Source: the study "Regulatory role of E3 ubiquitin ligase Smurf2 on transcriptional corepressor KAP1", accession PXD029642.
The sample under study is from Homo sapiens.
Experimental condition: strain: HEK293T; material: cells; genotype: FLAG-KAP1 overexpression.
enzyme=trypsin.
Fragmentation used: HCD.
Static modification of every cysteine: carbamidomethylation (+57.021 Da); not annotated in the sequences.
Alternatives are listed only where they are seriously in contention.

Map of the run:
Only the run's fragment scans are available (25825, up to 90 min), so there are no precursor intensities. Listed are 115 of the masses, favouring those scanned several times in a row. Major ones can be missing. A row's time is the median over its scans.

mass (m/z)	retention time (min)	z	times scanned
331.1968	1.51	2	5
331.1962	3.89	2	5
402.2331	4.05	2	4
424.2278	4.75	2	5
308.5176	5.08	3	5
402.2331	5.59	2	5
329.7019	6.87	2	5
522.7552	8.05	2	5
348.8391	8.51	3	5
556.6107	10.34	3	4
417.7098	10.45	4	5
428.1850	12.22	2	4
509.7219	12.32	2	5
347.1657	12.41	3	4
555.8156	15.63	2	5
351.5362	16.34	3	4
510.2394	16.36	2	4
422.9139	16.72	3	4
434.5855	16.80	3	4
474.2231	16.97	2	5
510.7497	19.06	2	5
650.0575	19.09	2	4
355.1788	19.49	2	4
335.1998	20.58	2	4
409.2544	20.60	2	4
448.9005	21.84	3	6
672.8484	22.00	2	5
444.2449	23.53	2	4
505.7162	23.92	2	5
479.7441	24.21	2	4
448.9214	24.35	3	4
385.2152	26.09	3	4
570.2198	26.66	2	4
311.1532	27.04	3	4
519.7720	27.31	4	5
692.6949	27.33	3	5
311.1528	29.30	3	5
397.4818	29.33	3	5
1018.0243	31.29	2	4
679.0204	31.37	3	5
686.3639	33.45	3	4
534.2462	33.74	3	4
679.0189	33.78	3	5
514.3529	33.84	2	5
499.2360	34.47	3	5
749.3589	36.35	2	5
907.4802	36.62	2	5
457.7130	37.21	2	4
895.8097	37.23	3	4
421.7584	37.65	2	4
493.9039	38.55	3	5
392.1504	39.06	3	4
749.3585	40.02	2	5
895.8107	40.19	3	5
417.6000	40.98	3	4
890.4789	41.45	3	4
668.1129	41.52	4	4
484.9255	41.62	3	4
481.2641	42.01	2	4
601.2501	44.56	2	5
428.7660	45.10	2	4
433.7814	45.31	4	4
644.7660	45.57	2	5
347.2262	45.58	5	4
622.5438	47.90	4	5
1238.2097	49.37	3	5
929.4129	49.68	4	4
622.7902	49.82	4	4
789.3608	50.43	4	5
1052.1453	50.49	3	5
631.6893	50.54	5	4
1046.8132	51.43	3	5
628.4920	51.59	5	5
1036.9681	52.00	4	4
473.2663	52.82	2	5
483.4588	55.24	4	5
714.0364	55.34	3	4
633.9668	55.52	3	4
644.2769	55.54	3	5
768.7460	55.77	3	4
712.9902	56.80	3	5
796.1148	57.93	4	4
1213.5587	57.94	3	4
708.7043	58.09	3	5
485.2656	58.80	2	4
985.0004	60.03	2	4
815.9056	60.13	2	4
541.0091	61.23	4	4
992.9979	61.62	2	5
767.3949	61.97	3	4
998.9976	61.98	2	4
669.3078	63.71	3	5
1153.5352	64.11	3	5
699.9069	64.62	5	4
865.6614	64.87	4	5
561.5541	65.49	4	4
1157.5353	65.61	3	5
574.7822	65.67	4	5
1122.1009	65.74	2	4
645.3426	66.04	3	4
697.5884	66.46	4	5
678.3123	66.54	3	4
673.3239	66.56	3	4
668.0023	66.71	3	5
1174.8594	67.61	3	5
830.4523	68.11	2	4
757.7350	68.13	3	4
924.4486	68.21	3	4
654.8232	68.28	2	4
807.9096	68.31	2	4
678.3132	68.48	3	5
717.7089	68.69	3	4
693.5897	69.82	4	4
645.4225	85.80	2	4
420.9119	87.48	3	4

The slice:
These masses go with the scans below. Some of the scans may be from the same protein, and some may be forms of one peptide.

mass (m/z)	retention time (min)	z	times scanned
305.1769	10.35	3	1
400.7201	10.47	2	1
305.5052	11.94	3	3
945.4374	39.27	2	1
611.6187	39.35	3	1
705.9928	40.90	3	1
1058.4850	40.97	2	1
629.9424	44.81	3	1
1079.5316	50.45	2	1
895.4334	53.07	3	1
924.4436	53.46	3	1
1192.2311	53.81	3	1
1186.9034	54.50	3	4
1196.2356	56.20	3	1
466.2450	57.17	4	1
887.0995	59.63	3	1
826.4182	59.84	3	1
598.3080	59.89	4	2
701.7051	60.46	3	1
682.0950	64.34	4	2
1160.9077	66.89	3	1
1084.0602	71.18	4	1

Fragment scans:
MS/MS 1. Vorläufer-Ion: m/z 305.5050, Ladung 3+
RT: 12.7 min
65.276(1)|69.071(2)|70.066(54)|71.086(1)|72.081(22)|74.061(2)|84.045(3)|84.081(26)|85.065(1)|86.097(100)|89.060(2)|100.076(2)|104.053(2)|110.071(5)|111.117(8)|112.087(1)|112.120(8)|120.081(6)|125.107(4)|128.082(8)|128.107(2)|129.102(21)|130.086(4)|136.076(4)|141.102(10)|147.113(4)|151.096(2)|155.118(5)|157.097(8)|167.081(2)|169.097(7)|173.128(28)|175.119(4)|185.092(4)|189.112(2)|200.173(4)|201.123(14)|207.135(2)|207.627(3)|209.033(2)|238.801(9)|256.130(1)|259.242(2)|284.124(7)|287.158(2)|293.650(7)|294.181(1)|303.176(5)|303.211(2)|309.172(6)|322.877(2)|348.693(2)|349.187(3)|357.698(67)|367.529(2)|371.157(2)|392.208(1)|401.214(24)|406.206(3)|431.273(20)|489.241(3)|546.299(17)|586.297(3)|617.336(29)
What each peak is:
* 147.113 = y1 +K
* 74.061 = y1^2
* 303.211 = y2 +R
* 431.273 = y3 +Q
* 546.299 = y4 +N(+0.98)
* 617.336 = y5 +A
* 309.172 = y5^2
* 357.698 = y6^2 +P
* 238.801 = y6^3
* 401.214 = y7^2 +S
* 201.123 = b2 +LS
* 129.102 = y1-H2O
* 130.086 = y1-NH3
* 207.627 = y3-NH3^2
* 349.187 = y6-NH3^2
* 392.208 = y7-H2O^2
* 173.128 = a2
* 141.102 = internal-PA-CO
* 157.097 = internal-SP-CO
* 167.081 = internal-SP-H2O
* 169.097 = internal-PA
* 185.092 = internal-SP
* 256.130 = internal-SPA
* 284.124 = internal-PAN(+0.98)
* 371.157 = internal-SPAN(+0.98)
* 70.066 = Imm-P
* 84.045 = Imm-Q-NH3
* 84.081 = Imm-K-NH3
* 86.097 = Imm-L/I
* 112.087 = Imm-R-NH3
Proposed peptide: LSPAN(+0.98)QRK (confident)

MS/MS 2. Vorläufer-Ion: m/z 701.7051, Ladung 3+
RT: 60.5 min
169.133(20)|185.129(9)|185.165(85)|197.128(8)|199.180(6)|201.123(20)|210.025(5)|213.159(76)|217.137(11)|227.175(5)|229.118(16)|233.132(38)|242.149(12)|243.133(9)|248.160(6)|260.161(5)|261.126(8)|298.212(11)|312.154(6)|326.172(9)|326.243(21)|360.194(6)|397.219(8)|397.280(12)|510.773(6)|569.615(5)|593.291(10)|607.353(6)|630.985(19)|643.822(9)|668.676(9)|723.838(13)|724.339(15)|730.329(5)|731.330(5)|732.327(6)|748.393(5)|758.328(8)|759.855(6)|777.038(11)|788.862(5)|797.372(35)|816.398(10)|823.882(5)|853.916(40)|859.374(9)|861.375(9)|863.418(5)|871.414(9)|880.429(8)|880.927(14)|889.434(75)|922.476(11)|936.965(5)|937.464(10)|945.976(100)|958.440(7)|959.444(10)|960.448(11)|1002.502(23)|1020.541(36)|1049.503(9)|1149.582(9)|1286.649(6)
What each peak is:
* 260.161 = y2 +QL
* 397.219 = y3 +H
* 607.353 = y5 +PL
* 1020.541 = y8 +PCR
* 510.773 = y8^2
* 1149.582 = y9 +E
* 1286.649 = y10 +H
* 643.822 = y10^2
* 723.838 = y11^2 +C
* 797.372 = y12^2 +F
* 853.916 = y13^2 +L
* 889.434 = y14^2 +A
* 593.291 = y14^3
* 945.976 = y15^2 +L
* 630.985 = y15^3
* 668.676 = y16^3 +L
* 213.159 = b2 +VL
* 326.243 = b3 +L
* 397.280 = b4 +A
* 922.476 = b15^2
* 242.149 = y2-H2O
* 243.133 = y2-NH3
* 788.862 = y12-NH3^2
* 880.429 = y14-H2O^2
* 880.927 = y14-NH3^2
* 936.965 = y15-H2O^2
* 937.464 = y15-NH3^2
* 185.165 = a2
* 185.129 = internal-LA
* 199.180 = internal-LL-CO
* 227.175 = internal-LL
* 298.212 = internal-LLA
* 724.339 = y11^2 isotope
Proposed peptide: VLLALFCHEPCRPLHQL (confident)

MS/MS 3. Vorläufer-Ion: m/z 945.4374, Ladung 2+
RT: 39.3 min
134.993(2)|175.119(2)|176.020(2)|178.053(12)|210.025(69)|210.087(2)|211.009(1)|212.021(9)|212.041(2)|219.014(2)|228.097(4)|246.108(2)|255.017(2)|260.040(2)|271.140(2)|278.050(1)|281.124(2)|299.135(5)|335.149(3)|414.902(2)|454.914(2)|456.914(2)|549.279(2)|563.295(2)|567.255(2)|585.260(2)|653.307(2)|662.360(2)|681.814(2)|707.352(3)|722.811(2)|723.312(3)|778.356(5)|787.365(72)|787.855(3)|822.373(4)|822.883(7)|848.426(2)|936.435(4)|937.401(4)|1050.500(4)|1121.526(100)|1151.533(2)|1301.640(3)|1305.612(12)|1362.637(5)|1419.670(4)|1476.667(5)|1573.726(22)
What each peak is:
* 175.119 = y1 +R
* 335.149 = y2 +C
* 549.279 = y4 +TI
* 707.352 = y6 +SA
* 822.373 = y7 +D
* 937.401 = y8 +D
* 1151.533 = y10 +TL
* 1305.612 = y12 +PG
* 653.307 = y12^2
* 1362.637 = y13 +G
* 681.814 = y13^2
* 1476.667 = y15 +GG
* 1573.726 = y16 +P
* 787.365 = y16^2
* 822.883 = y17^2 +A
* 246.108 = b3 +GTS
* 585.260 = b8
* 778.356 = y16-H2O^2
* 228.097 = b3-H2O
* 299.135 = b4-H2O
* 567.255 = b8-H2O
* 936.435 = parent-H2O^2
Proposed peptide: GTSAPGGGPGTLDDSATICR (confident)

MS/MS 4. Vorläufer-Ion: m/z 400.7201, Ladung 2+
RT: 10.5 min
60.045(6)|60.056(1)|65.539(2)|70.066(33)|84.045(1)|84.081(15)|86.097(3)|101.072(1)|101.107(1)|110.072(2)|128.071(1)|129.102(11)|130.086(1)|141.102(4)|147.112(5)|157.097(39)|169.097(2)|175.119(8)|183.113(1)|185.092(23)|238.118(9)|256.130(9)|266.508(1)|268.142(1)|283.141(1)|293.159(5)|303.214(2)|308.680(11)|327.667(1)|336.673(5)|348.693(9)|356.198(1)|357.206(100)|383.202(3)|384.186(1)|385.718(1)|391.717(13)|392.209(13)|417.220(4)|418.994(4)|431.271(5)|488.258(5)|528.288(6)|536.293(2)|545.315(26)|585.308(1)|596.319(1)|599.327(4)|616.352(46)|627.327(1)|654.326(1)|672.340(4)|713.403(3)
Against scan 1, the neutral mass is about 114.07 Da lighter. Recurring here: that scan's y1, y2 and y3.
What each peak is:
* 147.112 = y1 +K
* 303.214 = y2 +R
* 431.271 = y3 +Q
* 545.315 = y4 +N
* 616.352 = y5 +A
* 308.680 = y5^2
* 713.403 = y6 +P
* 357.206 = y6^2
* 185.092 = b2 +SP
* 256.130 = b3 +A
* 654.326 = b6 +NQR
* 327.667 = b6^2
* 129.102 = y1-H2O
* 130.086 = y1-NH3
* 528.288 = y4-NH3
* 599.327 = y5-NH3
* 348.693 = y6-NH3^2
* 238.118 = b3-H2O
* 60.045 = a1
* 157.097 = a2
* 391.717 = parent-H2O^2
* 392.209 = parent-NH3^2
* 141.102 = internal-PA-CO
* 169.097 = internal-PA
* 283.141 = internal-PAN
* 70.066 = Imm-P
* 84.045 = Imm-Q-NH3
* 84.081 = Imm-K-NH3
* 101.072 = Imm-Q
* 101.107 = Imm-K
Proposed peptide: SPANQRK (confident)

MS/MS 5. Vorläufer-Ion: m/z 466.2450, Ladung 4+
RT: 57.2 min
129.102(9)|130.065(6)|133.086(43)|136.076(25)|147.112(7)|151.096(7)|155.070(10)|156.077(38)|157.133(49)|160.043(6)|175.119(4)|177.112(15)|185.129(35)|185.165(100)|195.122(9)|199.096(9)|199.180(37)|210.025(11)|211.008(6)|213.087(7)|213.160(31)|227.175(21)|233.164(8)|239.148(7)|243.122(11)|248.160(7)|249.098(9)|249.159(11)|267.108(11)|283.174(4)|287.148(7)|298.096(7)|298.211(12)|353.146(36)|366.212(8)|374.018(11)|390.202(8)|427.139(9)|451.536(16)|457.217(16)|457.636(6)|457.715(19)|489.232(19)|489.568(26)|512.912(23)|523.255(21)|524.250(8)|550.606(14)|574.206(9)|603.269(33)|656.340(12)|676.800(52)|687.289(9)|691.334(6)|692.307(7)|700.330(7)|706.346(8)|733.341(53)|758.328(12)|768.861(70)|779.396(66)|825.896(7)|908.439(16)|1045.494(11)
Against scan 2, this peptide measures about 241.14 Da lighter. Shared peaks include that scan's b2. Moved by the same mass, divided by the ion's charge: that scan's y3 to 156.077 (y1 here), y5 to 366.212 (y3 here), y8 to 779.396 (y6 here), y8^2 to 390.202 (y6^2 here), y9 to 908.439 (y7 here).
What each peak is:
* 156.077 = y1 +H
* 366.212 = y3 +PL
* 779.396 = y6 +PCR
* 390.202 = y6^2
* 908.439 = y7 +E
* 1045.494 = y8 +H
* 523.255 = y8^2
* 603.269 = y9^2 +C
* 676.800 = y10^2 +F
* 451.536 = y10^3
* 733.341 = y11^2 +L
* 489.232 = y11^3
* 768.861 = y12^2 +A
* 512.912 = y12^3
* 550.606 = y13^3 +L
* 213.160 = b2 +VL
* 185.165 = a2
* 157.133 = internal-LA-CO
* 185.129 = internal-LA
* 199.180 = internal-LL-CO
* 227.175 = internal-LL
* 249.098 = internal-HE-H2O
* 267.108 = internal-HE
* 298.096 = internal-CH
* 298.211 = internal-LLA
* 427.139 = internal-CHE
* 574.206 = internal-FCHE
* 489.568 = y11^3 isotope
Proposed peptide: VLLALFCHEPCRPLH (confident)

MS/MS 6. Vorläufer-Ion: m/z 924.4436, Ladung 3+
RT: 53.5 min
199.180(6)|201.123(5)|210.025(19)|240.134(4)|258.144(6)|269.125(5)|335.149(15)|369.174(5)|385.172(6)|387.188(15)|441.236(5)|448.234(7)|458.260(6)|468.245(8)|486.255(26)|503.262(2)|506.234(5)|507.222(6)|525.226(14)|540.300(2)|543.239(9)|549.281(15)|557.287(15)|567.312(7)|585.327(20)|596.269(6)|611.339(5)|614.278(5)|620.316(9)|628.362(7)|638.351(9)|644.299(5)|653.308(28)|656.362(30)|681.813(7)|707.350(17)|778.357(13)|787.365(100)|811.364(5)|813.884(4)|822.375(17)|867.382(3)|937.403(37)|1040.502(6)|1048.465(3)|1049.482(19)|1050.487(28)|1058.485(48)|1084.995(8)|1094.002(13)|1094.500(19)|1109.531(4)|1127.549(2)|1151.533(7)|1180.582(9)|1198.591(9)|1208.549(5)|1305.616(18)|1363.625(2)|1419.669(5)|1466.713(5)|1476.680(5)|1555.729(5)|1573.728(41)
Against scan 3, the neutral mass is about 881.45 Da heavier. Recurring here: scan 3's y8, y10, y12, y12^2, y13^2, y15, y16 and y16^2. Shifted by that mass: scan 3's b3 to 1127.549 (b12 here), b8 to 1466.713 (b17 here).
What each peak is:
* 335.149 = y2 +CR
* 448.234 = y3 +I
* 549.281 = y4 +T
* 620.316 = y5 +A
* 707.350 = y6 +S
* 822.375 = y7 +D
* 937.403 = y8 +D
* 1050.487 = y9 +L
* 1151.533 = y10 +T
* 1208.549 = y11 +G
* 1305.616 = y12 +P
* 653.308 = y12^2
* 681.813 = y13^2 +G
* 1419.669 = y14 +G
* 1476.680 = y15 +G
* 1573.728 = y16 +P
* 787.365 = y16^2
* 1058.485 = y22^2
* 1094.002 = y23^2 +A
* 258.144 = b3 +SGL
* 387.188 = b4 +E
* 486.255 = b5 +V
* 585.327 = b6 +V
* 656.362 = b7 +A
* 1127.549 = b12
* 1198.591 = b13 +A
* 1466.713 = b17
* 596.269 = y11-NH3^2
* 644.299 = y12-H2O^2
* 1555.729 = y16-H2O
* 778.357 = y16-H2O^2
* 813.884 = y17-H2O^2
* 1049.482 = y22-H2O^2
* 1084.995 = y23-H2O^2
* 240.134 = b3-H2O
* 369.174 = b4-H2O
* 468.245 = b5-H2O
* 567.312 = b6-H2O
* 638.351 = b7-H2O
* 1180.582 = b13-H2O
* 458.260 = a5
* 628.362 = a7
* 269.125 = internal-PGGG
* 385.172 = internal-PEGT
* 543.239 = internal-PEGTSA
* 1094.500 = y23^2 isotope
Proposed peptide: SGLEVVAPEGTSAPGGGPGTLDDSATICR (confident)

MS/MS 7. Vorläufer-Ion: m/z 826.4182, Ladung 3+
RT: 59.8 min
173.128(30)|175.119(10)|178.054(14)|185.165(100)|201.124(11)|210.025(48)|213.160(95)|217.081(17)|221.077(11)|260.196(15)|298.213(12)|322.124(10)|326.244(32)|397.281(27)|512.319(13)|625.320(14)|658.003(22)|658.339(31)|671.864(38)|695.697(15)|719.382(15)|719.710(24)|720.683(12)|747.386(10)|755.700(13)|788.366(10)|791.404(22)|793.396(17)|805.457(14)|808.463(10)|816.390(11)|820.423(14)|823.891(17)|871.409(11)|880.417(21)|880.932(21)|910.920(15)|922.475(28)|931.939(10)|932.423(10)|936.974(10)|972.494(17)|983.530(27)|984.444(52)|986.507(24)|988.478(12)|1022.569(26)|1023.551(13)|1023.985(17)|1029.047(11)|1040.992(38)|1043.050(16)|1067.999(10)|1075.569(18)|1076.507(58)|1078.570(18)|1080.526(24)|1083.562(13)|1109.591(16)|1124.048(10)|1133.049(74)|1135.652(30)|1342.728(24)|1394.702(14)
Against scan 2, this peptide measures about 374.14 Da heavier. Recurring here: that scan's b2, b3, b4 and b15^2. Shifted by that mass, divided by the ion's charge: that scan's y11^2 to 910.920 (y15^2 here), y12^2 to 984.444 (y16^2 here), y13^2 to 1040.992 (y17^2 here), y14^2 to 1076.507 (y18^2 here), y15^2 to 1133.049 (y19^2 here).
What each peak is:
* 221.077 = y2 +DS
* 322.124 = y3 +T
* 910.920 = y15^2
* 984.444 = y16^2 +F
* 1040.992 = y17^2 +L
* 1076.507 = y18^2 +A
* 1133.049 = y19^2 +L
* 755.700 = y19^3
* 793.396 = y20^3 +L
* 213.160 = b2 +VL
* 326.244 = b3 +L
* 397.281 = b4 +A
* 1083.562 = b9
* 922.475 = b15^2
* 986.507 = b16^2 +Q
* 1043.050 = b17^2 +L
* 1078.570 = b18^2 +A
* 1067.999 = y18-NH3^2
* 1124.048 = y19-H2O^2
* 185.165 = a2
* 820.423 = parent-H2O^3
* 217.081 = internal-TD
* 298.213 = internal-LLA
Proposed peptide: VLLALFCHEPCRPLHQLATDS (confident)

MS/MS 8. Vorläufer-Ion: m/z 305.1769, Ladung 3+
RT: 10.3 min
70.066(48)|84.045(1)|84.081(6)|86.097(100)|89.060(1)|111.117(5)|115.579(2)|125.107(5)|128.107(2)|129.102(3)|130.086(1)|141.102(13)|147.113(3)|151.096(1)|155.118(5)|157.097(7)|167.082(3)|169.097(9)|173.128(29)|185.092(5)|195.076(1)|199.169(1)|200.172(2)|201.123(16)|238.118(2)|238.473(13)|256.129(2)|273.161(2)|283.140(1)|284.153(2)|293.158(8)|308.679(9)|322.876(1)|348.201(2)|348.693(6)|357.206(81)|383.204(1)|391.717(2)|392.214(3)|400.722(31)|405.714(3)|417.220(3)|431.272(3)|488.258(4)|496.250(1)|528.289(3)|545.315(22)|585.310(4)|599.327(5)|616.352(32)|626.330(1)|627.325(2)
Compared with scan 1, the neutral mass is about 0.98 Da lighter. Recurring here: scan 1's b2, y1 and y3. Moved by the same mass, divided by the ion's charge: scan 1's y4 to 545.315, y5 to 616.352, y5^2 to 308.679, y6^2 to 357.206, y6^3 to 238.473.
What each peak is:
* 147.113 = y1 +K
* 431.272 = y3 +QR
* 545.315 = y4 +N
* 273.161 = y4^2
* 616.352 = y5 +A
* 308.679 = y5^2
* 357.206 = y6^2 +P
* 238.473 = y6^3
* 400.722 = y7^2 +S
* 201.123 = b2 +LS
* 129.102 = y1-H2O
* 130.086 = y1-NH3
* 528.289 = y4-NH3
* 599.327 = y5-NH3
* 348.693 = y6-NH3^2
* 391.717 = y7-H2O^2
* 173.128 = a2
* 141.102 = internal-PA-CO
* 157.097 = internal-SP-CO
* 167.082 = internal-SP-H2O
* 169.097 = internal-PA
* 185.092 = internal-SP
* 238.118 = internal-SPA-H2O
* 256.129 = internal-SPA
* 283.140 = internal-PAN
* 70.066 = Imm-P
* 84.045 = Imm-Q-NH3
* 84.081 = Imm-K-NH3
* 86.097 = Imm-L/I
Proposed peptide: LSPANQRK (probable)

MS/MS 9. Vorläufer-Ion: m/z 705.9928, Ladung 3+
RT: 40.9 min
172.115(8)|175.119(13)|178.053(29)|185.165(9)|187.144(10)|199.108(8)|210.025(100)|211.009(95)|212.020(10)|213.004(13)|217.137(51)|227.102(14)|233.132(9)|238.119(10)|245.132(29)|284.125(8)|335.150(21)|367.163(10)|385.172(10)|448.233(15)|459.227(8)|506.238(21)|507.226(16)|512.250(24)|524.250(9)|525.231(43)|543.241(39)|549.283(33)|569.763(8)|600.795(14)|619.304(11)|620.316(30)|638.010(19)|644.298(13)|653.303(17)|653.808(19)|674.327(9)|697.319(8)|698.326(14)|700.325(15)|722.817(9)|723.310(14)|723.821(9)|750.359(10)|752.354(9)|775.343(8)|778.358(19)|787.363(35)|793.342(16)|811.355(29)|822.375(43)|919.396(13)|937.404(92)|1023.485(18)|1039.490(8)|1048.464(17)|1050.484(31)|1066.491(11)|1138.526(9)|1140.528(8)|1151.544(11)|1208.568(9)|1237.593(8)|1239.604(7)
Relative to scan 3, the neutral mass is about 226.10 Da heavier. Recurring here: scan 3's y1, y2, y4, y7, y8, y10, y12^2 and y16^2. Moved by the same mass: that scan's b8 to 811.355 (b10 here).
What each peak is:
* 175.119 = y1 +R
* 335.150 = y2 +C
* 448.233 = y3 +I
* 549.283 = y4 +T
* 620.316 = y5 +A
* 822.375 = y7 +DS
* 937.404 = y8 +D
* 1050.484 = y9 +L
* 1151.544 = y10 +T
* 1208.568 = y11 +G
* 653.303 = y12^2 +P
* 787.363 = y16^2
* 227.102 = b2 +PE
* 284.125 = b3 +G
* 385.172 = b4 +T
* 543.241 = b6 +SA
* 697.319 = b8 +PG
* 811.355 = b10 +GG
* 1066.491 = b13 +PGT
* 919.396 = y8-H2O
* 644.298 = y12-H2O^2
* 778.358 = y16-H2O^2
* 367.163 = b4-H2O
* 525.231 = b6-H2O
* 793.342 = b10-H2O
* 1048.464 = b13-H2O
* 199.108 = a2
* 700.325 = parent-NH3^3
* 653.808 = y12^2 isotope
Proposed peptide: PEGTSAPGGGPGTLDDSATICR (confident)

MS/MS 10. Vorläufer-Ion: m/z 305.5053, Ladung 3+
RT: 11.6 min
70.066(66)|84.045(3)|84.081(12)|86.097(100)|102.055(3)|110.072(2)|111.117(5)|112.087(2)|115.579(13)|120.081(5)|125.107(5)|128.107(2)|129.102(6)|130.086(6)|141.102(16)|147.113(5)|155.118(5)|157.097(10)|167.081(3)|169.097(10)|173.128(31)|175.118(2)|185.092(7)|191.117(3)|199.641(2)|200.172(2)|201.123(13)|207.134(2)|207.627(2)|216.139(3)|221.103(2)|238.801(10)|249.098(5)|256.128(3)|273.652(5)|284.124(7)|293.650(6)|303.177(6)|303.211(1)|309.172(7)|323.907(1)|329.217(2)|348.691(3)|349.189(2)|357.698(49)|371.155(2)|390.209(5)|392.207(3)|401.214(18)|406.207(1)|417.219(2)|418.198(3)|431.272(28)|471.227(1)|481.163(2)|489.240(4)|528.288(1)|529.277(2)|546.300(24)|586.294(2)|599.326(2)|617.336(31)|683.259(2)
Same precursor as scan 1. The peaks in common include that scan's y2, y3, y4, y5, y5^2, y6^2, y6^3 and y7^2.
What each peak is:
* 147.113 = y1 +K
* 303.211 = y2 +R
* 431.272 = y3 +Q
* 216.139 = y3^2
* 546.300 = y4 +N(+0.98)
* 273.652 = y4^2
* 617.336 = y5 +A
* 309.172 = y5^2
* 357.698 = y6^2 +P
* 238.801 = y6^3
* 401.214 = y7^2 +S
* 201.123 = b2 +LS
* 129.102 = y1-H2O
* 130.086 = y1-NH3
* 207.627 = y3-NH3^2
* 528.288 = y4-H2O
* 529.277 = y4-NH3
* 392.207 = y7-H2O^2
* 173.128 = a2
* 141.102 = internal-PA-CO
* 157.097 = internal-SP-CO
* 167.081 = internal-SP-H2O
* 169.097 = internal-PA
* 185.092 = internal-SP
* 256.128 = internal-SPA
* 284.124 = internal-PAN(+0.98)
* 371.155 = internal-SPAN(+0.98)
* 471.227 = internal-AN(+0.98)QR
* 70.066 = Imm-P
* 84.045 = Imm-Q-NH3
* 84.081 = Imm-K-NH3
* 86.097 = Imm-L/I
* 112.087 = Imm-R-NH3
Proposed peptide: LSPAN(+0.98)QRK (confident)

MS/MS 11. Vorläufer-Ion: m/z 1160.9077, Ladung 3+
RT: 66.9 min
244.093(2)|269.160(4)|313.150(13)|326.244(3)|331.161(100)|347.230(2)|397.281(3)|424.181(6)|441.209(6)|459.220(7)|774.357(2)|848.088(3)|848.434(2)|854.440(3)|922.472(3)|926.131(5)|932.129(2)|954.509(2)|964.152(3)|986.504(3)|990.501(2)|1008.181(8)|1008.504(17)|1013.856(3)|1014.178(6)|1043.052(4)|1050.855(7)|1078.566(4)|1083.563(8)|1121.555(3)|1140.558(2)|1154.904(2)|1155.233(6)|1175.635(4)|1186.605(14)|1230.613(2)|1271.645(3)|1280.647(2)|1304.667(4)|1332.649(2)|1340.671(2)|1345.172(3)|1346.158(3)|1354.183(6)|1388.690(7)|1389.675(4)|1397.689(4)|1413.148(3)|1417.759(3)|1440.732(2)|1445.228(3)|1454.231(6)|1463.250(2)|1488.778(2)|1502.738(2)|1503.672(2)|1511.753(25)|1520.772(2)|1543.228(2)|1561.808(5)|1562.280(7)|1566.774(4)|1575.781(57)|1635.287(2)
Relative to scan 7, the neutral mass is about 1003.47 Da heavier. Recurring here: that scan's b3, b4, b9, b15^2, b16^2, b17^2 and b18^2.
What each peak is:
* 331.161 = y4
* 459.220 = y5 +Q
* 774.357 = y8 +SLD
* 1332.649 = y24^2
* 326.244 = b3 +VLL
* 397.281 = b4 +A
* 954.509 = b8
* 1083.563 = b9 +E
* 1340.671 = b11 +PC
* 922.472 = b15^2
* 986.504 = b16^2 +Q
* 1043.052 = b17^2 +L
* 1078.566 = b18^2 +A
* 1186.605 = b20^2 +TD
* 1280.647 = b22^2 +ST
* 1354.183 = b23^2 +F
* 1397.689 = b24^2 +S
* 1454.231 = b25^2 +L
* 1511.753 = b26^2 +D
* 1575.781 = b27^2 +Q
* 313.150 = y4-H2O
* 441.209 = y5-H2O
* 1271.645 = b22-H2O^2
* 1345.172 = b23-H2O^2
* 1388.690 = b24-H2O^2
* 1445.228 = b25-H2O^2
* 1502.738 = b26-H2O^2
* 1566.774 = b27-H2O^2
* 1154.904 = parent-H2O^3
* 1155.233 = parent-NH3^3
* 244.093 = internal-DQ
Proposed peptide: VLLALFCHEPCRPLHQLATDSTFSLDQPGGT (confident)

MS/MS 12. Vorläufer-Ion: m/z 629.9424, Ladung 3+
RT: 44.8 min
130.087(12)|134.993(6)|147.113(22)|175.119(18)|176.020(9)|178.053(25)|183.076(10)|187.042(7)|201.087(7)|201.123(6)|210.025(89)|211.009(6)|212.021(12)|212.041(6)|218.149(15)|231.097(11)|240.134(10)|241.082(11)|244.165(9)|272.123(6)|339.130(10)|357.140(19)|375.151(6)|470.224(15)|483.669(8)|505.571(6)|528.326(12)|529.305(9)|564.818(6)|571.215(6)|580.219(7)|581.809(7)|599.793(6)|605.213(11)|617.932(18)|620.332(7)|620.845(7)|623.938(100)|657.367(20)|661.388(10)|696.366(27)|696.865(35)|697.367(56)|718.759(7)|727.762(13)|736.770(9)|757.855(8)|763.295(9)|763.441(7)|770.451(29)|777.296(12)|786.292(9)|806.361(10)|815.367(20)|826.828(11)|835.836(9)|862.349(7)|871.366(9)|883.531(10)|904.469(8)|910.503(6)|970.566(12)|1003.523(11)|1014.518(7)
What each peak is:
* 147.113 = y1 +K
* 218.149 = y2 +A
* 661.388 = y7
* 904.469 = y10 +GAD
* 757.855 = y16^2
* 505.571 = y16^3
* 815.367 = y17^2 +D
* 130.087 = y1-NH3
* 201.123 = y2-NH3
* 806.361 = y17-H2O^2
* 241.082 = b2-H2O
* 231.097 = a2
* 623.938 = parent-H2O^3
* 375.151 = internal-ADST
Proposed peptide: EEDGSLSLDGADSTGVVAK with a calcium ion in place of two protons (+37.947 Da) (unlocalised) (possible)

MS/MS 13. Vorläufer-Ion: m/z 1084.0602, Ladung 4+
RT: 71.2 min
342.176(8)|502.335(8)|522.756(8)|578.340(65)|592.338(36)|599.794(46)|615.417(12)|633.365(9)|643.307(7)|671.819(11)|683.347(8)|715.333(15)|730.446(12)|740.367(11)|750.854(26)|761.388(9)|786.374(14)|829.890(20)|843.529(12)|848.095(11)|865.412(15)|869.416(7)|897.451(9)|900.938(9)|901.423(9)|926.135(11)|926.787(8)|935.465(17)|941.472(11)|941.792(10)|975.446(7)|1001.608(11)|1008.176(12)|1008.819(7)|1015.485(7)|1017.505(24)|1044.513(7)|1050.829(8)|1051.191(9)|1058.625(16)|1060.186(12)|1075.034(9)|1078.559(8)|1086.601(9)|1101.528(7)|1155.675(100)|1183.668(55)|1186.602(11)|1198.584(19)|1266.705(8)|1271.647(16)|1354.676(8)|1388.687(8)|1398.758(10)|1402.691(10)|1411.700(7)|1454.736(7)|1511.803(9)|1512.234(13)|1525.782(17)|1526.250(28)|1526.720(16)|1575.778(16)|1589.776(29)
What each peak is:
* 502.335 = y4
* 615.417 = y5 +L
* 730.446 = y6 +D
* 843.529 = y7 +L
* 1001.608 = y9 +GT
* 1058.625 = y10 +G
* 1155.675 = y11 +P
* 578.340 = y11^2
* 1398.758 = y13 +DQ
* 1078.559 = b18^2
* 1186.602 = b20^2 +TD
* 1411.700 = b24^2
* 941.472 = b24^3
* 1017.505 = b26^3 +LD
* 1589.776 = b27^2 +Q
* 1060.186 = b27^3
* 1266.705 = y12-NH3
* 633.365 = y12-H2O^2
* 740.367 = b12-NH3^2
* 1575.778 = b13-H2O
* 1402.691 = b24-H2O^2
* 761.388 = internal-PCRPLH
Proposed peptide: VLLALFCHEPCRPLHQLATDS(+27.99)TFSLDQPGGTLDLTLIR (unlikely); or VLLALFCHEPCRPLHQLATDSTFS(+27.99)LDQPGGTLDLTLIR (unlikely); or VLLALFCHEPCRPLHQLATDST(+27.99)FSLDQPGGTLDLTLIR (unlikely)

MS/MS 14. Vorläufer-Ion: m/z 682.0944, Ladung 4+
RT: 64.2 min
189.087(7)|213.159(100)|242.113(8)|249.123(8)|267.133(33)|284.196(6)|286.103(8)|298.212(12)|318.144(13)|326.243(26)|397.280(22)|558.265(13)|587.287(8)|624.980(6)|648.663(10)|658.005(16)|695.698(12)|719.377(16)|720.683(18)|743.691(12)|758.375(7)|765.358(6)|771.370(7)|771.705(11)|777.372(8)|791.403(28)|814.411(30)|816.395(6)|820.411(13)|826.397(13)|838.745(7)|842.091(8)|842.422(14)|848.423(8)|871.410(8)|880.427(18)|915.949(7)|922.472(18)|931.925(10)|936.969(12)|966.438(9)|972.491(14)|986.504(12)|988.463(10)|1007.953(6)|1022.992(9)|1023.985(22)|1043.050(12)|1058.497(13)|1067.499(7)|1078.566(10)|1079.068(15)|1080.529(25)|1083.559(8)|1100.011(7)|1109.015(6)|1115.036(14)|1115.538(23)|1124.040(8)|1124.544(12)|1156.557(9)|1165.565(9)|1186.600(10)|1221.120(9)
Relative to scan 7, this peptide measures about 248.12 Da heavier. Shared peaks include scan 7's b2, b3, b4, b9, b15^2, b16^2, b17^2 and b18^2.
What each peak is:
* 267.133 = y2 +TF
* 213.159 = b2 +VL
* 326.243 = b3 +L
* 397.280 = b4 +A
* 1083.559 = b9
* 922.472 = b15^2
* 986.504 = b16^2 +Q
* 658.005 = b16^3
* 1043.050 = b17^2 +L
* 695.698 = b17^3
* 1078.566 = b18^2 +A
* 719.377 = b18^3
* 1186.600 = b20^2 +TD
* 791.403 = b20^3
* 820.411 = b21^3 +S
* 249.123 = y2-H2O
* 1115.538 = y10-NH3
* 558.265 = y10-NH3^2
* 1221.120 = b21-H2O^2
* 189.087 = internal-ST
* 298.212 = internal-LLA
* 1079.068 = b18^2 isotope
Proposed peptide: VLLALFCHEPCRPLHQLATDSTF (probable)

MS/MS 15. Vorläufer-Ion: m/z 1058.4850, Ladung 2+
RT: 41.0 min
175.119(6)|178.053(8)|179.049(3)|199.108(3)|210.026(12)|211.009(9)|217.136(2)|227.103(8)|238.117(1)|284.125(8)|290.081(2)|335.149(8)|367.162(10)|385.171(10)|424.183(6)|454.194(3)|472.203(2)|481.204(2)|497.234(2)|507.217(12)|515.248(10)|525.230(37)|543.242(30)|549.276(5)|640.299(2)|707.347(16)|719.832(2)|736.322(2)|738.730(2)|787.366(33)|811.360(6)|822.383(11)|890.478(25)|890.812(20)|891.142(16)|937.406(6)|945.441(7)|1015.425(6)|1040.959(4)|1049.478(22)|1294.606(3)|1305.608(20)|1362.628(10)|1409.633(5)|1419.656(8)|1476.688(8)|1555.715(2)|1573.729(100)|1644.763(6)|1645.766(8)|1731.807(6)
Same neutral mass as scan 9, in a different charge state and at about the same time. Recurring here: that scan's b6, b10, y1, y2, y4, y7, y8 and y16^2.
What each peak is:
* 175.119 = y1 +R
* 335.149 = y2 +C
* 549.276 = y4 +TI
* 707.347 = y6 +SA
* 822.383 = y7 +D
* 937.406 = y8 +D
* 1305.608 = y12
* 1362.628 = y13 +G
* 1419.656 = y14 +G
* 1476.688 = y15 +G
* 1573.729 = y16 +P
* 787.366 = y16^2
* 1644.763 = y17 +A
* 1731.807 = y18 +S
* 945.441 = y20^2 +GT
* 227.103 = b2 +PE
* 284.125 = b3 +G
* 385.171 = b4 +T
* 472.203 = b5 +S
* 543.242 = b6 +A
* 640.299 = b7 +P
* 811.360 = b10 +GGG
* 1294.606 = b15
* 1409.633 = b16 +D
* 1555.715 = y16-H2O
* 367.162 = b4-H2O
* 454.194 = b5-H2O
* 525.230 = b6-H2O
* 736.322 = b9-H2O
* 199.108 = a2
* 515.248 = a6
* 1049.478 = parent-H2O^2
* 1645.766 = y17 isotope
Proposed peptide: PEGTSAPGGGPGTLDDSATICR (confident)

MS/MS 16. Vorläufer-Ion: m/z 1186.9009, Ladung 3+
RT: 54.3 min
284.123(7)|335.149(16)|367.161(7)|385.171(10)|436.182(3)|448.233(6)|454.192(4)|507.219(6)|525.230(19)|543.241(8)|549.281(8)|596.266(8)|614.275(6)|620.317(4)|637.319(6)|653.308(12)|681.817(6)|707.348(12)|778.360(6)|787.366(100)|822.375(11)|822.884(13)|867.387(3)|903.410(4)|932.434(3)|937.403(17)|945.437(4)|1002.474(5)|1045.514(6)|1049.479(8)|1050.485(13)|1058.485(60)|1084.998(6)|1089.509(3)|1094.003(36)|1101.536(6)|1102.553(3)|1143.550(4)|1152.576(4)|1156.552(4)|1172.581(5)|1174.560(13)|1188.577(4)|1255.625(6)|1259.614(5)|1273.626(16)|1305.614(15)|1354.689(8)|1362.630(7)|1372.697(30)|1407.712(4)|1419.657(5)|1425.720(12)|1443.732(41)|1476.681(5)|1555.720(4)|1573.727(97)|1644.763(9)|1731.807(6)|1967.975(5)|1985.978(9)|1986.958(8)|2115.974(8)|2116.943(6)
Against scan 6, this peptide measures about 787.37 Da heavier. Shared peaks include scan 6's y12^2, y13^2, y14, y15, y16, y16^2, y22^2 and y23^2. Shifted by that mass: scan 6's b3 to 1045.514 (b12 here), b4 to 1174.560 (b13 here), b5 to 1273.626 (b14 here), b6 to 1372.697 (b15 here), b7 to 1443.732 (b16 here).
What each peak is:
* 335.149 = y2 +CR
* 448.233 = y3 +I
* 549.281 = y4 +T
* 620.317 = y5 +A
* 707.348 = y6 +S
* 822.375 = y7 +D
* 937.403 = y8 +D
* 1050.485 = y9 +L
* 1305.614 = y12 +PGT
* 653.308 = y12^2
* 1362.630 = y13 +G
* 681.817 = y13^2
* 1419.657 = y14 +G
* 1476.681 = y15 +G
* 1573.727 = y16 +P
* 787.366 = y16^2
* 1644.763 = y17 +A
* 822.884 = y17^2
* 1731.807 = y18 +S
* 945.437 = y20^2 +GT
* 2115.974 = y22 +PE
* 1058.485 = y22^2
* 1094.003 = y23^2 +A
* 932.434 = b11
* 1045.514 = b12 +L
* 1174.560 = b13 +E
* 1273.626 = b14 +V
* 1372.697 = b15 +V
* 1443.732 = b16 +A
* 1985.978 = b22
* 596.266 = y11-NH3^2
* 1555.720 = y16-H2O
* 778.360 = y16-H2O^2
* 1049.479 = y22-H2O^2
* 1084.998 = y23-H2O^2
* 1156.552 = b13-H2O
* 1255.625 = b14-H2O
* 1354.689 = b15-H2O
* 1425.720 = b16-H2O
* 284.123 = internal-PEG
* 385.171 = internal-PEGT
* 543.241 = internal-PEGTSA
Proposed peptide: LASPSGSTSSGLEVVAPEGTSAPGGGPGTLDDSATICR (confident)

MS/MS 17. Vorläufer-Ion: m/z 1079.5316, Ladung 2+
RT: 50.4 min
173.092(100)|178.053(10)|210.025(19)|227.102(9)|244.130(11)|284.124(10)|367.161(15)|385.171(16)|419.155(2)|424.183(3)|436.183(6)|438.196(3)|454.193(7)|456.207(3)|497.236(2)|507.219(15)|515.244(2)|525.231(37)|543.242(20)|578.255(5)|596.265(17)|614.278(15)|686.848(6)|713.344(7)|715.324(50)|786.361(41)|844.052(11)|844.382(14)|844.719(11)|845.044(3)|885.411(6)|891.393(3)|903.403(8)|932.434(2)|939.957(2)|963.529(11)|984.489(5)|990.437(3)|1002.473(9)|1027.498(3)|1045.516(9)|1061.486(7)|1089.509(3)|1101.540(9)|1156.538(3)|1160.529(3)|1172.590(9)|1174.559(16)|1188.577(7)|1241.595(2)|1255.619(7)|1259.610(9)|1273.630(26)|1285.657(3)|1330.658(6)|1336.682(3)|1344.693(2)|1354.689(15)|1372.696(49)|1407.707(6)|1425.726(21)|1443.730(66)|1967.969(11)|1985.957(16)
Compared with scan 16, the neutral mass is about 1400.63 Da lighter. Shared peaks include scan 16's b11, b12, b13, b14, b15, b16 and b22. Shifted by that mass: scan 16's y16 to 173.092 (y2 here), y17 to 244.130 (y3 here).
What each peak is:
* 173.092 = y2 +PG
* 244.130 = y3 +A
* 715.324 = y8
* 786.361 = y9 +A
* 984.489 = y11 +VV
* 932.434 = b11
* 1045.516 = b12 +L
* 1174.559 = b13 +E
* 1273.630 = b14 +V
* 1372.696 = b15 +V
* 1443.730 = b16 +A
* 1985.957 = b22
* 1027.498 = b12-H2O
* 1156.538 = b13-H2O
* 1255.619 = b14-H2O
* 1354.689 = b15-H2O
* 1425.726 = b16-H2O
* 1967.969 = b22-H2O
* 1344.693 = a15
* 227.102 = internal-PE
* 284.124 = internal-PEG
* 385.171 = internal-PEGT
* 543.242 = internal-PEGTSA
Proposed peptide: LASPSGSTSSGLEVVAPEGTSAPG (probable)

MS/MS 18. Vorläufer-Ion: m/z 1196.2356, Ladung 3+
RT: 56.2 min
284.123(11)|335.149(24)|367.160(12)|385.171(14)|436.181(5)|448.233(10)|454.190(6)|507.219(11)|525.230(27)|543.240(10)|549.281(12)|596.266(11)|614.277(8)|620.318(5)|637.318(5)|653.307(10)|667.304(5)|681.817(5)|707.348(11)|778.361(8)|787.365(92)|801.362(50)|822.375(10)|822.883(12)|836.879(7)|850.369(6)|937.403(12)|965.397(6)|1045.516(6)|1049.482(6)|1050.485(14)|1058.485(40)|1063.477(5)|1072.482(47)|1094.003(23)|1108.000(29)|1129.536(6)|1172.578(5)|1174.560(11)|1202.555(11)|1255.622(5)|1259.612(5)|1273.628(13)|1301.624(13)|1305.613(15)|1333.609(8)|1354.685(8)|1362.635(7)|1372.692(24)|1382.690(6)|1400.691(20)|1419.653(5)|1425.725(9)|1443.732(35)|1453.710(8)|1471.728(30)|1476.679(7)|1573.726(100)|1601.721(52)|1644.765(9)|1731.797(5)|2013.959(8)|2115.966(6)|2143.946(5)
Relative to scan 16, this peptide measures about 28.00 Da heavier. The peaks in common include that scan's y13^2, y14, y15, y16, y16^2, y17, y17^2 and y18. Shifted by that mass, divided by the ion's charge: that scan's b22 to 2013.959, y22 to 2143.946, y22^2 to 1072.482, y23^2 to 1108.000.
What each peak is:
* 335.149 = y2 +CR
* 448.233 = y3 +I
* 549.281 = y4 +T
* 620.318 = y5 +A
* 707.348 = y6 +S
* 822.375 = y7 +D
* 937.403 = y8 +D
* 1050.485 = y9 +L
* 1305.613 = y12 +PGT
* 653.307 = y12^2
* 1362.635 = y13 +G
* 681.817 = y13^2
* 1419.653 = y14 +G
* 1476.679 = y15 +G
* 1573.726 = y16 +P
* 787.365 = y16^2
* 1644.765 = y17 +A
* 822.883 = y17^2
* 1731.797 = y18 +S
* 2143.946 = y22
* 1072.482 = y22^2
* 1108.000 = y23^2 +A
* 1045.516 = b12
* 1174.560 = b13 +E
* 1273.628 = b14 +V
* 1372.692 = b15 +V
* 1443.732 = b16 +A
* 2013.959 = b22
* 596.266 = y11-NH3^2
* 778.361 = y16-H2O^2
* 1063.477 = y22-H2O^2
* 1255.622 = b14-H2O
* 1354.685 = b15-H2O
* 1425.725 = b16-H2O
* 284.123 = internal-PEG
* 385.171 = internal-T(+27.99)SAP
Proposed peptide: LASPSGSTSSGLEVVAPEGT(+27.99)SAPGGGPGTLDDSATICR (likely); or LASPSGSTSSGLEVVAPEGTS(+27.99)APGGGPGTLDDSATICR (unlikely)

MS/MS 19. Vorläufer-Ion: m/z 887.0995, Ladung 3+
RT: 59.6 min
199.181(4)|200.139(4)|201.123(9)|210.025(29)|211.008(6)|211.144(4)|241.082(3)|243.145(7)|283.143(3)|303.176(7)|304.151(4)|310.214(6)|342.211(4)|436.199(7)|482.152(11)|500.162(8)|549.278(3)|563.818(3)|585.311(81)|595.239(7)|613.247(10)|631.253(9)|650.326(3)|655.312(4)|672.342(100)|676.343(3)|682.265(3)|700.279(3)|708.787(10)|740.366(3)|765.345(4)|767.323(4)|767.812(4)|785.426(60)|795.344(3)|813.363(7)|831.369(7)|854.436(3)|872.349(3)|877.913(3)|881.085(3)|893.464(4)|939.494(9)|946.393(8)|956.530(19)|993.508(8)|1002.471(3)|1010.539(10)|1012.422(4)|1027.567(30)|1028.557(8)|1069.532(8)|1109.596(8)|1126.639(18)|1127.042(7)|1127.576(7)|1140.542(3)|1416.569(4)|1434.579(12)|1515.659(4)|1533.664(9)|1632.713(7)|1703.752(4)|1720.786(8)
What each peak is:
* 303.176 = y2 +QR
* 585.311 = y5 +PAN
* 672.342 = y6 +S
* 785.426 = y7 +L
* 956.530 = y8 +K(+43.01)
* 1027.567 = y9 +A
* 1126.639 = y10 +V
* 563.818 = y10^2
* 631.253 = b6
* 831.369 = b8 +SL
* 946.393 = b9 +D
* 1434.579 = b15
* 1533.664 = b16 +V
* 1632.713 = b17 +V
* 1703.752 = b18 +A
* 655.312 = y6-NH3
* 939.494 = y8-NH3
* 1010.539 = y9-NH3
* 1109.596 = y10-NH3
* 241.082 = b2-H2O
* 500.162 = b5-H2O
* 613.247 = b6-H2O
* 700.279 = b7-H2O
* 813.363 = b8-H2O
* 1416.569 = b15-H2O
* 1515.659 = b16-H2O
* 881.085 = parent-H2O^3
* 201.123 = internal-SL
* 243.145 = internal-AK(+43.01)
* 342.211 = internal-VAK(+43.01)
Proposed peptide: EEDGSLSLDGADSTGVVAK(+43.01)LSPANQR (possible)

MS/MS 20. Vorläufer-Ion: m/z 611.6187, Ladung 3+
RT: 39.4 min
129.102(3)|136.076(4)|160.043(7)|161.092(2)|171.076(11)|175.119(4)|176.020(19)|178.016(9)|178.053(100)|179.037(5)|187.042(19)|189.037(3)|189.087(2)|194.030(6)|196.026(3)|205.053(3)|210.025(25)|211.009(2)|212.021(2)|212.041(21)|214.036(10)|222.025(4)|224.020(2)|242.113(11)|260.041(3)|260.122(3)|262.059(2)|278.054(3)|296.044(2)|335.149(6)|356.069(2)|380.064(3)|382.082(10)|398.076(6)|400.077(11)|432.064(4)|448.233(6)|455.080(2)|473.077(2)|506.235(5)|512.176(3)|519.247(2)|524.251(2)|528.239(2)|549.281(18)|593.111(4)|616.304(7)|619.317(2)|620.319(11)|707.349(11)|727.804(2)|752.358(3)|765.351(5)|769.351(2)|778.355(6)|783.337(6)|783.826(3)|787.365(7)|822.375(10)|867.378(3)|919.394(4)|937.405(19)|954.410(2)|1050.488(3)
Relative to scan 3, the neutral mass is about 57.03 Da lighter. The peaks in common include that scan's y1, y2, y4, y6, y7, y8 and y16^2. Shifted by that mass: scan 3's b3 to 189.087 (b2 here), b8 to 528.239 (b7 here).
What each peak is:
* 175.119 = y1 +R
* 335.149 = y2 +C
* 448.233 = y3 +I
* 549.281 = y4 +T
* 620.319 = y5 +A
* 707.349 = y6 +S
* 822.375 = y7 +D
* 937.405 = y8 +D
* 1050.488 = y9 +L
* 787.365 = y16^2
* 189.087 = b2 +TS
* 260.122 = b3 +A
* 528.239 = b7
* 919.394 = y8-H2O
* 778.355 = y16-H2O^2
* 171.076 = b2-H2O
* 242.113 = b3-H2O
* 765.351 = b10-H2O
* 161.092 = a2
Proposed peptide: TSAPGGGPGTLDDSATICR (confident)

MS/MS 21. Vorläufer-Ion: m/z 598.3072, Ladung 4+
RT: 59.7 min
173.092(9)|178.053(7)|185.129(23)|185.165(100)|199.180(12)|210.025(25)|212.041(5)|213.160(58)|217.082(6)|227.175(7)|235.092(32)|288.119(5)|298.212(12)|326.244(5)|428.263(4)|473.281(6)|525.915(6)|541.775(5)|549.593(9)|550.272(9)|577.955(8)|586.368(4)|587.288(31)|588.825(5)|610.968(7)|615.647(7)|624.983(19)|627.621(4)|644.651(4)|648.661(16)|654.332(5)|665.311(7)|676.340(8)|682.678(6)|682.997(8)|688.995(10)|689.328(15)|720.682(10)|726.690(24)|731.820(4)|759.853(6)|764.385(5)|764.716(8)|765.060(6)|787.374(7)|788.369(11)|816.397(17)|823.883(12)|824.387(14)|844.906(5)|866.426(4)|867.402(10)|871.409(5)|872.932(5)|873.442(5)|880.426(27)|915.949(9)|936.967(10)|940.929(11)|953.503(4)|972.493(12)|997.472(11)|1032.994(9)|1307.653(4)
Against scan 7, this peptide measures about 87.03 Da lighter. Recurring here: that scan's b2 and b3. Moved by the same mass, divided by the ion's charge: scan 7's y3 to 235.092 (y2 here), y15^2 to 867.402 (y14^2 here), y16^2 to 940.929 (y15^2 here), y17^2 to 997.472 (y16^2 here), y18^2 to 1032.994 (y17^2 here).
What each peak is:
* 235.092 = y2 +TD
* 1307.653 = y11
* 654.332 = y11^2
* 787.374 = y13^2 +HE
* 867.402 = y14^2 +C
* 940.929 = y15^2 +F
* 627.621 = y15^3
* 997.472 = y16^2 +L
* 665.311 = y16^3
* 1032.994 = y17^2 +A
* 688.995 = y17^3
* 726.690 = y18^3 +L
* 764.385 = y19^3 +L
* 213.160 = b2 +VL
* 326.244 = b3 +L
* 217.082 = y2-H2O
* 288.119 = y3-H2O
* 185.165 = a2
* 173.092 = internal-AT
* 185.129 = internal-LA
* 199.180 = internal-LL-CO
* 227.175 = internal-LL
* 298.212 = internal-LLA
* 689.328 = y17^3 isotope
* 764.716 = y19^3 isotope
Proposed peptide: VLLALFCHEPCRPLHQLATD (probable)

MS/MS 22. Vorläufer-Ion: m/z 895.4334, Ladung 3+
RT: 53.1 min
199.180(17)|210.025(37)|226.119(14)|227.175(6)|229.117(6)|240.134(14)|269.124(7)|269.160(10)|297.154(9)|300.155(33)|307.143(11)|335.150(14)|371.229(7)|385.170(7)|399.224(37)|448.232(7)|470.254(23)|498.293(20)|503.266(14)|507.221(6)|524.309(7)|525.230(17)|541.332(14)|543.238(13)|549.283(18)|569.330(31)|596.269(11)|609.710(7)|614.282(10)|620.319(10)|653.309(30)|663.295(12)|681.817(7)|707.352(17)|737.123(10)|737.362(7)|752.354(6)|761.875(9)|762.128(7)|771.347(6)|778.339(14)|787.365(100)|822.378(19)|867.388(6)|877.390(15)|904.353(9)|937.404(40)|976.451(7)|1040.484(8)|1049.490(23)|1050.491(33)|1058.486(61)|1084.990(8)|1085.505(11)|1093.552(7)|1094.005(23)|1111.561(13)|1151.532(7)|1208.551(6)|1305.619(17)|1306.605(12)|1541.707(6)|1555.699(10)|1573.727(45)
Against scan 6, this peptide measures about 87.03 Da lighter. The peaks in common include that scan's y11, y12, y12^2, y13^2, y16, y16^2, y22^2 and y23^2. Shifted by that mass: that scan's b4 to 300.155 (b3 here), b5 to 399.224 (b4 here), b6 to 498.293 (b5 here), b7 to 569.330 (b6 here), b13 to 1111.561 (b12 here).
What each peak is:
* 335.150 = y2 +CR
* 448.232 = y3 +I
* 549.283 = y4 +T
* 620.319 = y5 +A
* 707.352 = y6 +S
* 822.378 = y7 +D
* 937.404 = y8 +D
* 1050.491 = y9 +L
* 1151.532 = y10 +T
* 1208.551 = y11 +G
* 1305.619 = y12 +P
* 653.309 = y12^2
* 681.817 = y13^2 +G
* 1573.727 = y16 +PGG
* 787.365 = y16^2
* 1058.486 = y22^2
* 1094.005 = y23^2 +A
* 300.155 = b3 +GLE
* 399.224 = b4 +V
* 498.293 = b5 +V
* 569.330 = b6 +A
* 1111.561 = b12
* 596.269 = y11-NH3^2
* 1084.990 = y23-H2O^2
* 1093.552 = b12-H2O
* 371.229 = a4
* 541.332 = a6
* 226.119 = internal-APG
* 229.117 = internal-EV
* 269.124 = internal-PGGG
* 385.170 = internal-PEGT
* 543.238 = internal-PEGTSA
Proposed peptide: GLEVVAPEGTSAPGGGPGTLDDSATICR (confident)

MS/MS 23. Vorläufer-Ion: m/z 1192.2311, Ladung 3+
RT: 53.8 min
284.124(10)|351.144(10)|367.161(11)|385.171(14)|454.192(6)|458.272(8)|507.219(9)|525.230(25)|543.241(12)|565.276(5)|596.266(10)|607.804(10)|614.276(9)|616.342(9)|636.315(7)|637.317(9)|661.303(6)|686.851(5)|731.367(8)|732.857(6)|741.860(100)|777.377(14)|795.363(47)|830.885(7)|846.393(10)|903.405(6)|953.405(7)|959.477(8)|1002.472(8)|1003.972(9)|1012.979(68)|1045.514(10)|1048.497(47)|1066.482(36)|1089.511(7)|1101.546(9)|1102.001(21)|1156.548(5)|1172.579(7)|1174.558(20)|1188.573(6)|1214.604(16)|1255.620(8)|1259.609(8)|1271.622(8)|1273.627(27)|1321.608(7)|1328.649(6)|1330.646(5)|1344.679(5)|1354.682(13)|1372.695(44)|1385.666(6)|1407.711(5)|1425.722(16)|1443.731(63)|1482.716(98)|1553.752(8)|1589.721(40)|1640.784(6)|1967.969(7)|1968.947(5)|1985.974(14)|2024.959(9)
What each peak is: none made
Proposed peptide: unidentified

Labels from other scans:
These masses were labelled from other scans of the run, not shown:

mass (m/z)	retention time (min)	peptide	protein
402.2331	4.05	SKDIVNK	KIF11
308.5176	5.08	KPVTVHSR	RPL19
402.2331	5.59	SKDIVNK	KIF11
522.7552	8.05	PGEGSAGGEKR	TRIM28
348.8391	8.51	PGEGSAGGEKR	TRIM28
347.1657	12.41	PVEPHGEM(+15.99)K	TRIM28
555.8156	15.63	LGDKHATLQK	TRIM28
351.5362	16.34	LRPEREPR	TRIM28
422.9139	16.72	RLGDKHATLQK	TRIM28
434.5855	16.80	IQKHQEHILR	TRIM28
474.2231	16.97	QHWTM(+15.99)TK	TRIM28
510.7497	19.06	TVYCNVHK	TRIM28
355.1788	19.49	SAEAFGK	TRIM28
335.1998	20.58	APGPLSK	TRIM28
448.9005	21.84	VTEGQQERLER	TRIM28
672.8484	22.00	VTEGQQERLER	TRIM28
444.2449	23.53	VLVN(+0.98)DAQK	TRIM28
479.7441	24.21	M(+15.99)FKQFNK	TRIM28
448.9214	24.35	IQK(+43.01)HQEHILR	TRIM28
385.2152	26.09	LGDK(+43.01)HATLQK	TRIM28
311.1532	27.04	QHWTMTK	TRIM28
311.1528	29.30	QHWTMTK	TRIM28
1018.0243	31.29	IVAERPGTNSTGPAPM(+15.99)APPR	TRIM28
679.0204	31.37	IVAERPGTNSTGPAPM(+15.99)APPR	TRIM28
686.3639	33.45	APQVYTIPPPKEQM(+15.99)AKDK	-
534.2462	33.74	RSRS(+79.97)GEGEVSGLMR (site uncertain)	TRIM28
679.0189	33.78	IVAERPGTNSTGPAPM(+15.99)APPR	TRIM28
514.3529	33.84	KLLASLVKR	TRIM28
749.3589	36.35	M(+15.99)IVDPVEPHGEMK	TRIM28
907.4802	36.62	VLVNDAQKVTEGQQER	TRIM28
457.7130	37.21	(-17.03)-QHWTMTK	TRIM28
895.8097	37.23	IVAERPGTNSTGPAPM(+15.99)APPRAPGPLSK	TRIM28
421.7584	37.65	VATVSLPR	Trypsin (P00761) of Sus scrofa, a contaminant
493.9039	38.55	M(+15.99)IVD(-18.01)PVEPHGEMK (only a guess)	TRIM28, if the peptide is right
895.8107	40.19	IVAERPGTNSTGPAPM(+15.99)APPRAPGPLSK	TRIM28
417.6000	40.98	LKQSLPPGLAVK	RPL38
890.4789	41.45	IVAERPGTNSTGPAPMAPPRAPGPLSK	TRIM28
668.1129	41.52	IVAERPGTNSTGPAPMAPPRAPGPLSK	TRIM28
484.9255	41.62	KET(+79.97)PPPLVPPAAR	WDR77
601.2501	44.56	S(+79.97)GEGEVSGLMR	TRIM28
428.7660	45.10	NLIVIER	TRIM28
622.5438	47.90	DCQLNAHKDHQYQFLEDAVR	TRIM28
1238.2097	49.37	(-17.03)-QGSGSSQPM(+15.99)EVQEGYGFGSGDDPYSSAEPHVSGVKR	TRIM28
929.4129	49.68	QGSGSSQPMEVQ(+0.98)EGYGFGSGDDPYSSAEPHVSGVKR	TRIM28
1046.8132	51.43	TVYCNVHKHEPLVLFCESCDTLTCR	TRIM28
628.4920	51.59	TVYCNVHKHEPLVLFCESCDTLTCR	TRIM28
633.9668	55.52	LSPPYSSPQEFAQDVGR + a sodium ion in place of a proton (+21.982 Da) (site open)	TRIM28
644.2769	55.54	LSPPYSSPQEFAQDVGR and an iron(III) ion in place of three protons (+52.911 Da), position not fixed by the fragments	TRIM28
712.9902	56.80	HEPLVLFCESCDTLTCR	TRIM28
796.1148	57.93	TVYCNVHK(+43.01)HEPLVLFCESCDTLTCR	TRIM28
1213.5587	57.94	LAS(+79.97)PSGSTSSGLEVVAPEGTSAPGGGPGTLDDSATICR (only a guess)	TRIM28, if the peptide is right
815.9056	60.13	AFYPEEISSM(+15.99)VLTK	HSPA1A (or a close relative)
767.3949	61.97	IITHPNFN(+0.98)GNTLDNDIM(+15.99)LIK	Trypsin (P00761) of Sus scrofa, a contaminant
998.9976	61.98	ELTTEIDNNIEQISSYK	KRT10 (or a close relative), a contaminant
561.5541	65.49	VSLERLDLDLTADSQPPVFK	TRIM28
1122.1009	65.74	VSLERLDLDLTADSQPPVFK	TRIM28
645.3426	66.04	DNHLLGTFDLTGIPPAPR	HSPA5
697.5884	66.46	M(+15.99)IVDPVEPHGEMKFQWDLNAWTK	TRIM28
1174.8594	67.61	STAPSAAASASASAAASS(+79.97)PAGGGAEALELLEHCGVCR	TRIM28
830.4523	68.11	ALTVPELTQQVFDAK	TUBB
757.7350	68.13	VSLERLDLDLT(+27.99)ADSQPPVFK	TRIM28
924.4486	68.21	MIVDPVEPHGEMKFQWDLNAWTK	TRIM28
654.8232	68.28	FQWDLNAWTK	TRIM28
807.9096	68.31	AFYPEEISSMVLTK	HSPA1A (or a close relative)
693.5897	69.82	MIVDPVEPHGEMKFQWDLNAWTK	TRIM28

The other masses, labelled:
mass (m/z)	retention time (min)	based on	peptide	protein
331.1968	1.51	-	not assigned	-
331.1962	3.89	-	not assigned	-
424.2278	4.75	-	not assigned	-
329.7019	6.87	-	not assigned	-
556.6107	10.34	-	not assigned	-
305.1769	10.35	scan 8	LSPANQRK	TRIM28
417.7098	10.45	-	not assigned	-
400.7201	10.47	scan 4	SPANQRK	TRIM28
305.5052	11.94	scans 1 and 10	LSPAN(+0.98)QRK	TRIM28
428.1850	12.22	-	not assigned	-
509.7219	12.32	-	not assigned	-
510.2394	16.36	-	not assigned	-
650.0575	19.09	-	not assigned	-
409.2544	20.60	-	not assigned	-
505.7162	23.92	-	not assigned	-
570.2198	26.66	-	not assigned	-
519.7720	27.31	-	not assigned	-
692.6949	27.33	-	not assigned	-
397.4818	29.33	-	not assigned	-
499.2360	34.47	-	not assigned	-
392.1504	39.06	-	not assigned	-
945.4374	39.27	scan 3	GTSAPGGGPGTLDDSATICR	TRIM28
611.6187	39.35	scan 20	TSAPGGGPGTLDDSATICR	TRIM28
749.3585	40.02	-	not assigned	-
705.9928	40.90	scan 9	PEGTSAPGGGPGTLDDSATICR	TRIM28
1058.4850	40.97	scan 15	PEGTSAPGGGPGTLDDSATICR	TRIM28
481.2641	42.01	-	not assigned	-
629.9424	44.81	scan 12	EEDGSLSLDGADSTGVVAK with a calcium ion in place of two protons (+37.947 Da); the site is not settled (only a guess)	TRIM28, if the peptide is right
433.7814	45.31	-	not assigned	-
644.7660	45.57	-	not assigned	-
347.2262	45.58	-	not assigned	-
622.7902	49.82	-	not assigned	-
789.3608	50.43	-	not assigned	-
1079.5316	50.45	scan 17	LASPSGSTSSGLEVVAPEGTSAPG	TRIM28
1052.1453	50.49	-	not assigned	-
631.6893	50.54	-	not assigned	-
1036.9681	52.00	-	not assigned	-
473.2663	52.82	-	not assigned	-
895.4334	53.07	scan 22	GLEVVAPEGTSAPGGGPGTLDDSATICR	TRIM28
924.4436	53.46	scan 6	SGLEVVAPEGTSAPGGGPGTLDDSATICR	TRIM28
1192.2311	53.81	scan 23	not assigned	-
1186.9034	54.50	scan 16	LASPSGSTSSGLEVVAPEGTSAPGGGPGTLDDSATICR	TRIM28
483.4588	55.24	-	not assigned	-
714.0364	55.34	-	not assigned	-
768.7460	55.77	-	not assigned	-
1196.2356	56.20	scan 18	LASPSGSTSSGLEVVAPEGT(+27.99)SAPGGGPGTLDDSATICR (uncertain)	TRIM28, if the peptide is right
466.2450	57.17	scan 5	VLLALFCHEPCRPLH	TRIM28
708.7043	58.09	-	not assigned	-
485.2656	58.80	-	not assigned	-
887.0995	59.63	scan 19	EEDGSLSLDGADSTGVVAK(+43.01)LSPANQR (only a guess)	TRIM28, if the peptide is right
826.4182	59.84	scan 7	VLLALFCHEPCRPLHQLATDS	TRIM28
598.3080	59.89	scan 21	VLLALFCHEPCRPLHQLATD	TRIM28
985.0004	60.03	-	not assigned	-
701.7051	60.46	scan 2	VLLALFCHEPCRPLHQL	TRIM28
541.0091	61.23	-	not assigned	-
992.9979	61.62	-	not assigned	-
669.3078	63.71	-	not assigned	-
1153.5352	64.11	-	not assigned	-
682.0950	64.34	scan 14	VLLALFCHEPCRPLHQLATDSTF	TRIM28
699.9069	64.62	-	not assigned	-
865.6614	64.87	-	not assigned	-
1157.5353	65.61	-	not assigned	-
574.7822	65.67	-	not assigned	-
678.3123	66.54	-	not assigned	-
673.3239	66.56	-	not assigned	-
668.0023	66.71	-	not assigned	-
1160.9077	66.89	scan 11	VLLALFCHEPCRPLHQLATDSTFSLDQPGGT	TRIM28
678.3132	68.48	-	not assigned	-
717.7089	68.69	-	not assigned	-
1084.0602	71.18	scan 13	VLLALFCHEPCRPLHQLATDS(+27.99)TFSLDQPGGTLDLTLIR (only a guess)	TRIM28, if the peptide is right
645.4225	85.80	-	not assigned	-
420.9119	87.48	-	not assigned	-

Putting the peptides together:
- Scans 1, 2, 3, 4, 5, 6, 7, 8, 9, 10, 11, 14, 15, 16, 17, 20, 21 and 22: 15 peptides of Transcription intermediary factor 1-beta (TRIM28, Q13263). These scans cover residues 592-629, 696-703 and 707-737 of its 835 residues. Scans 12, 13, 18 and 19 may belong here too.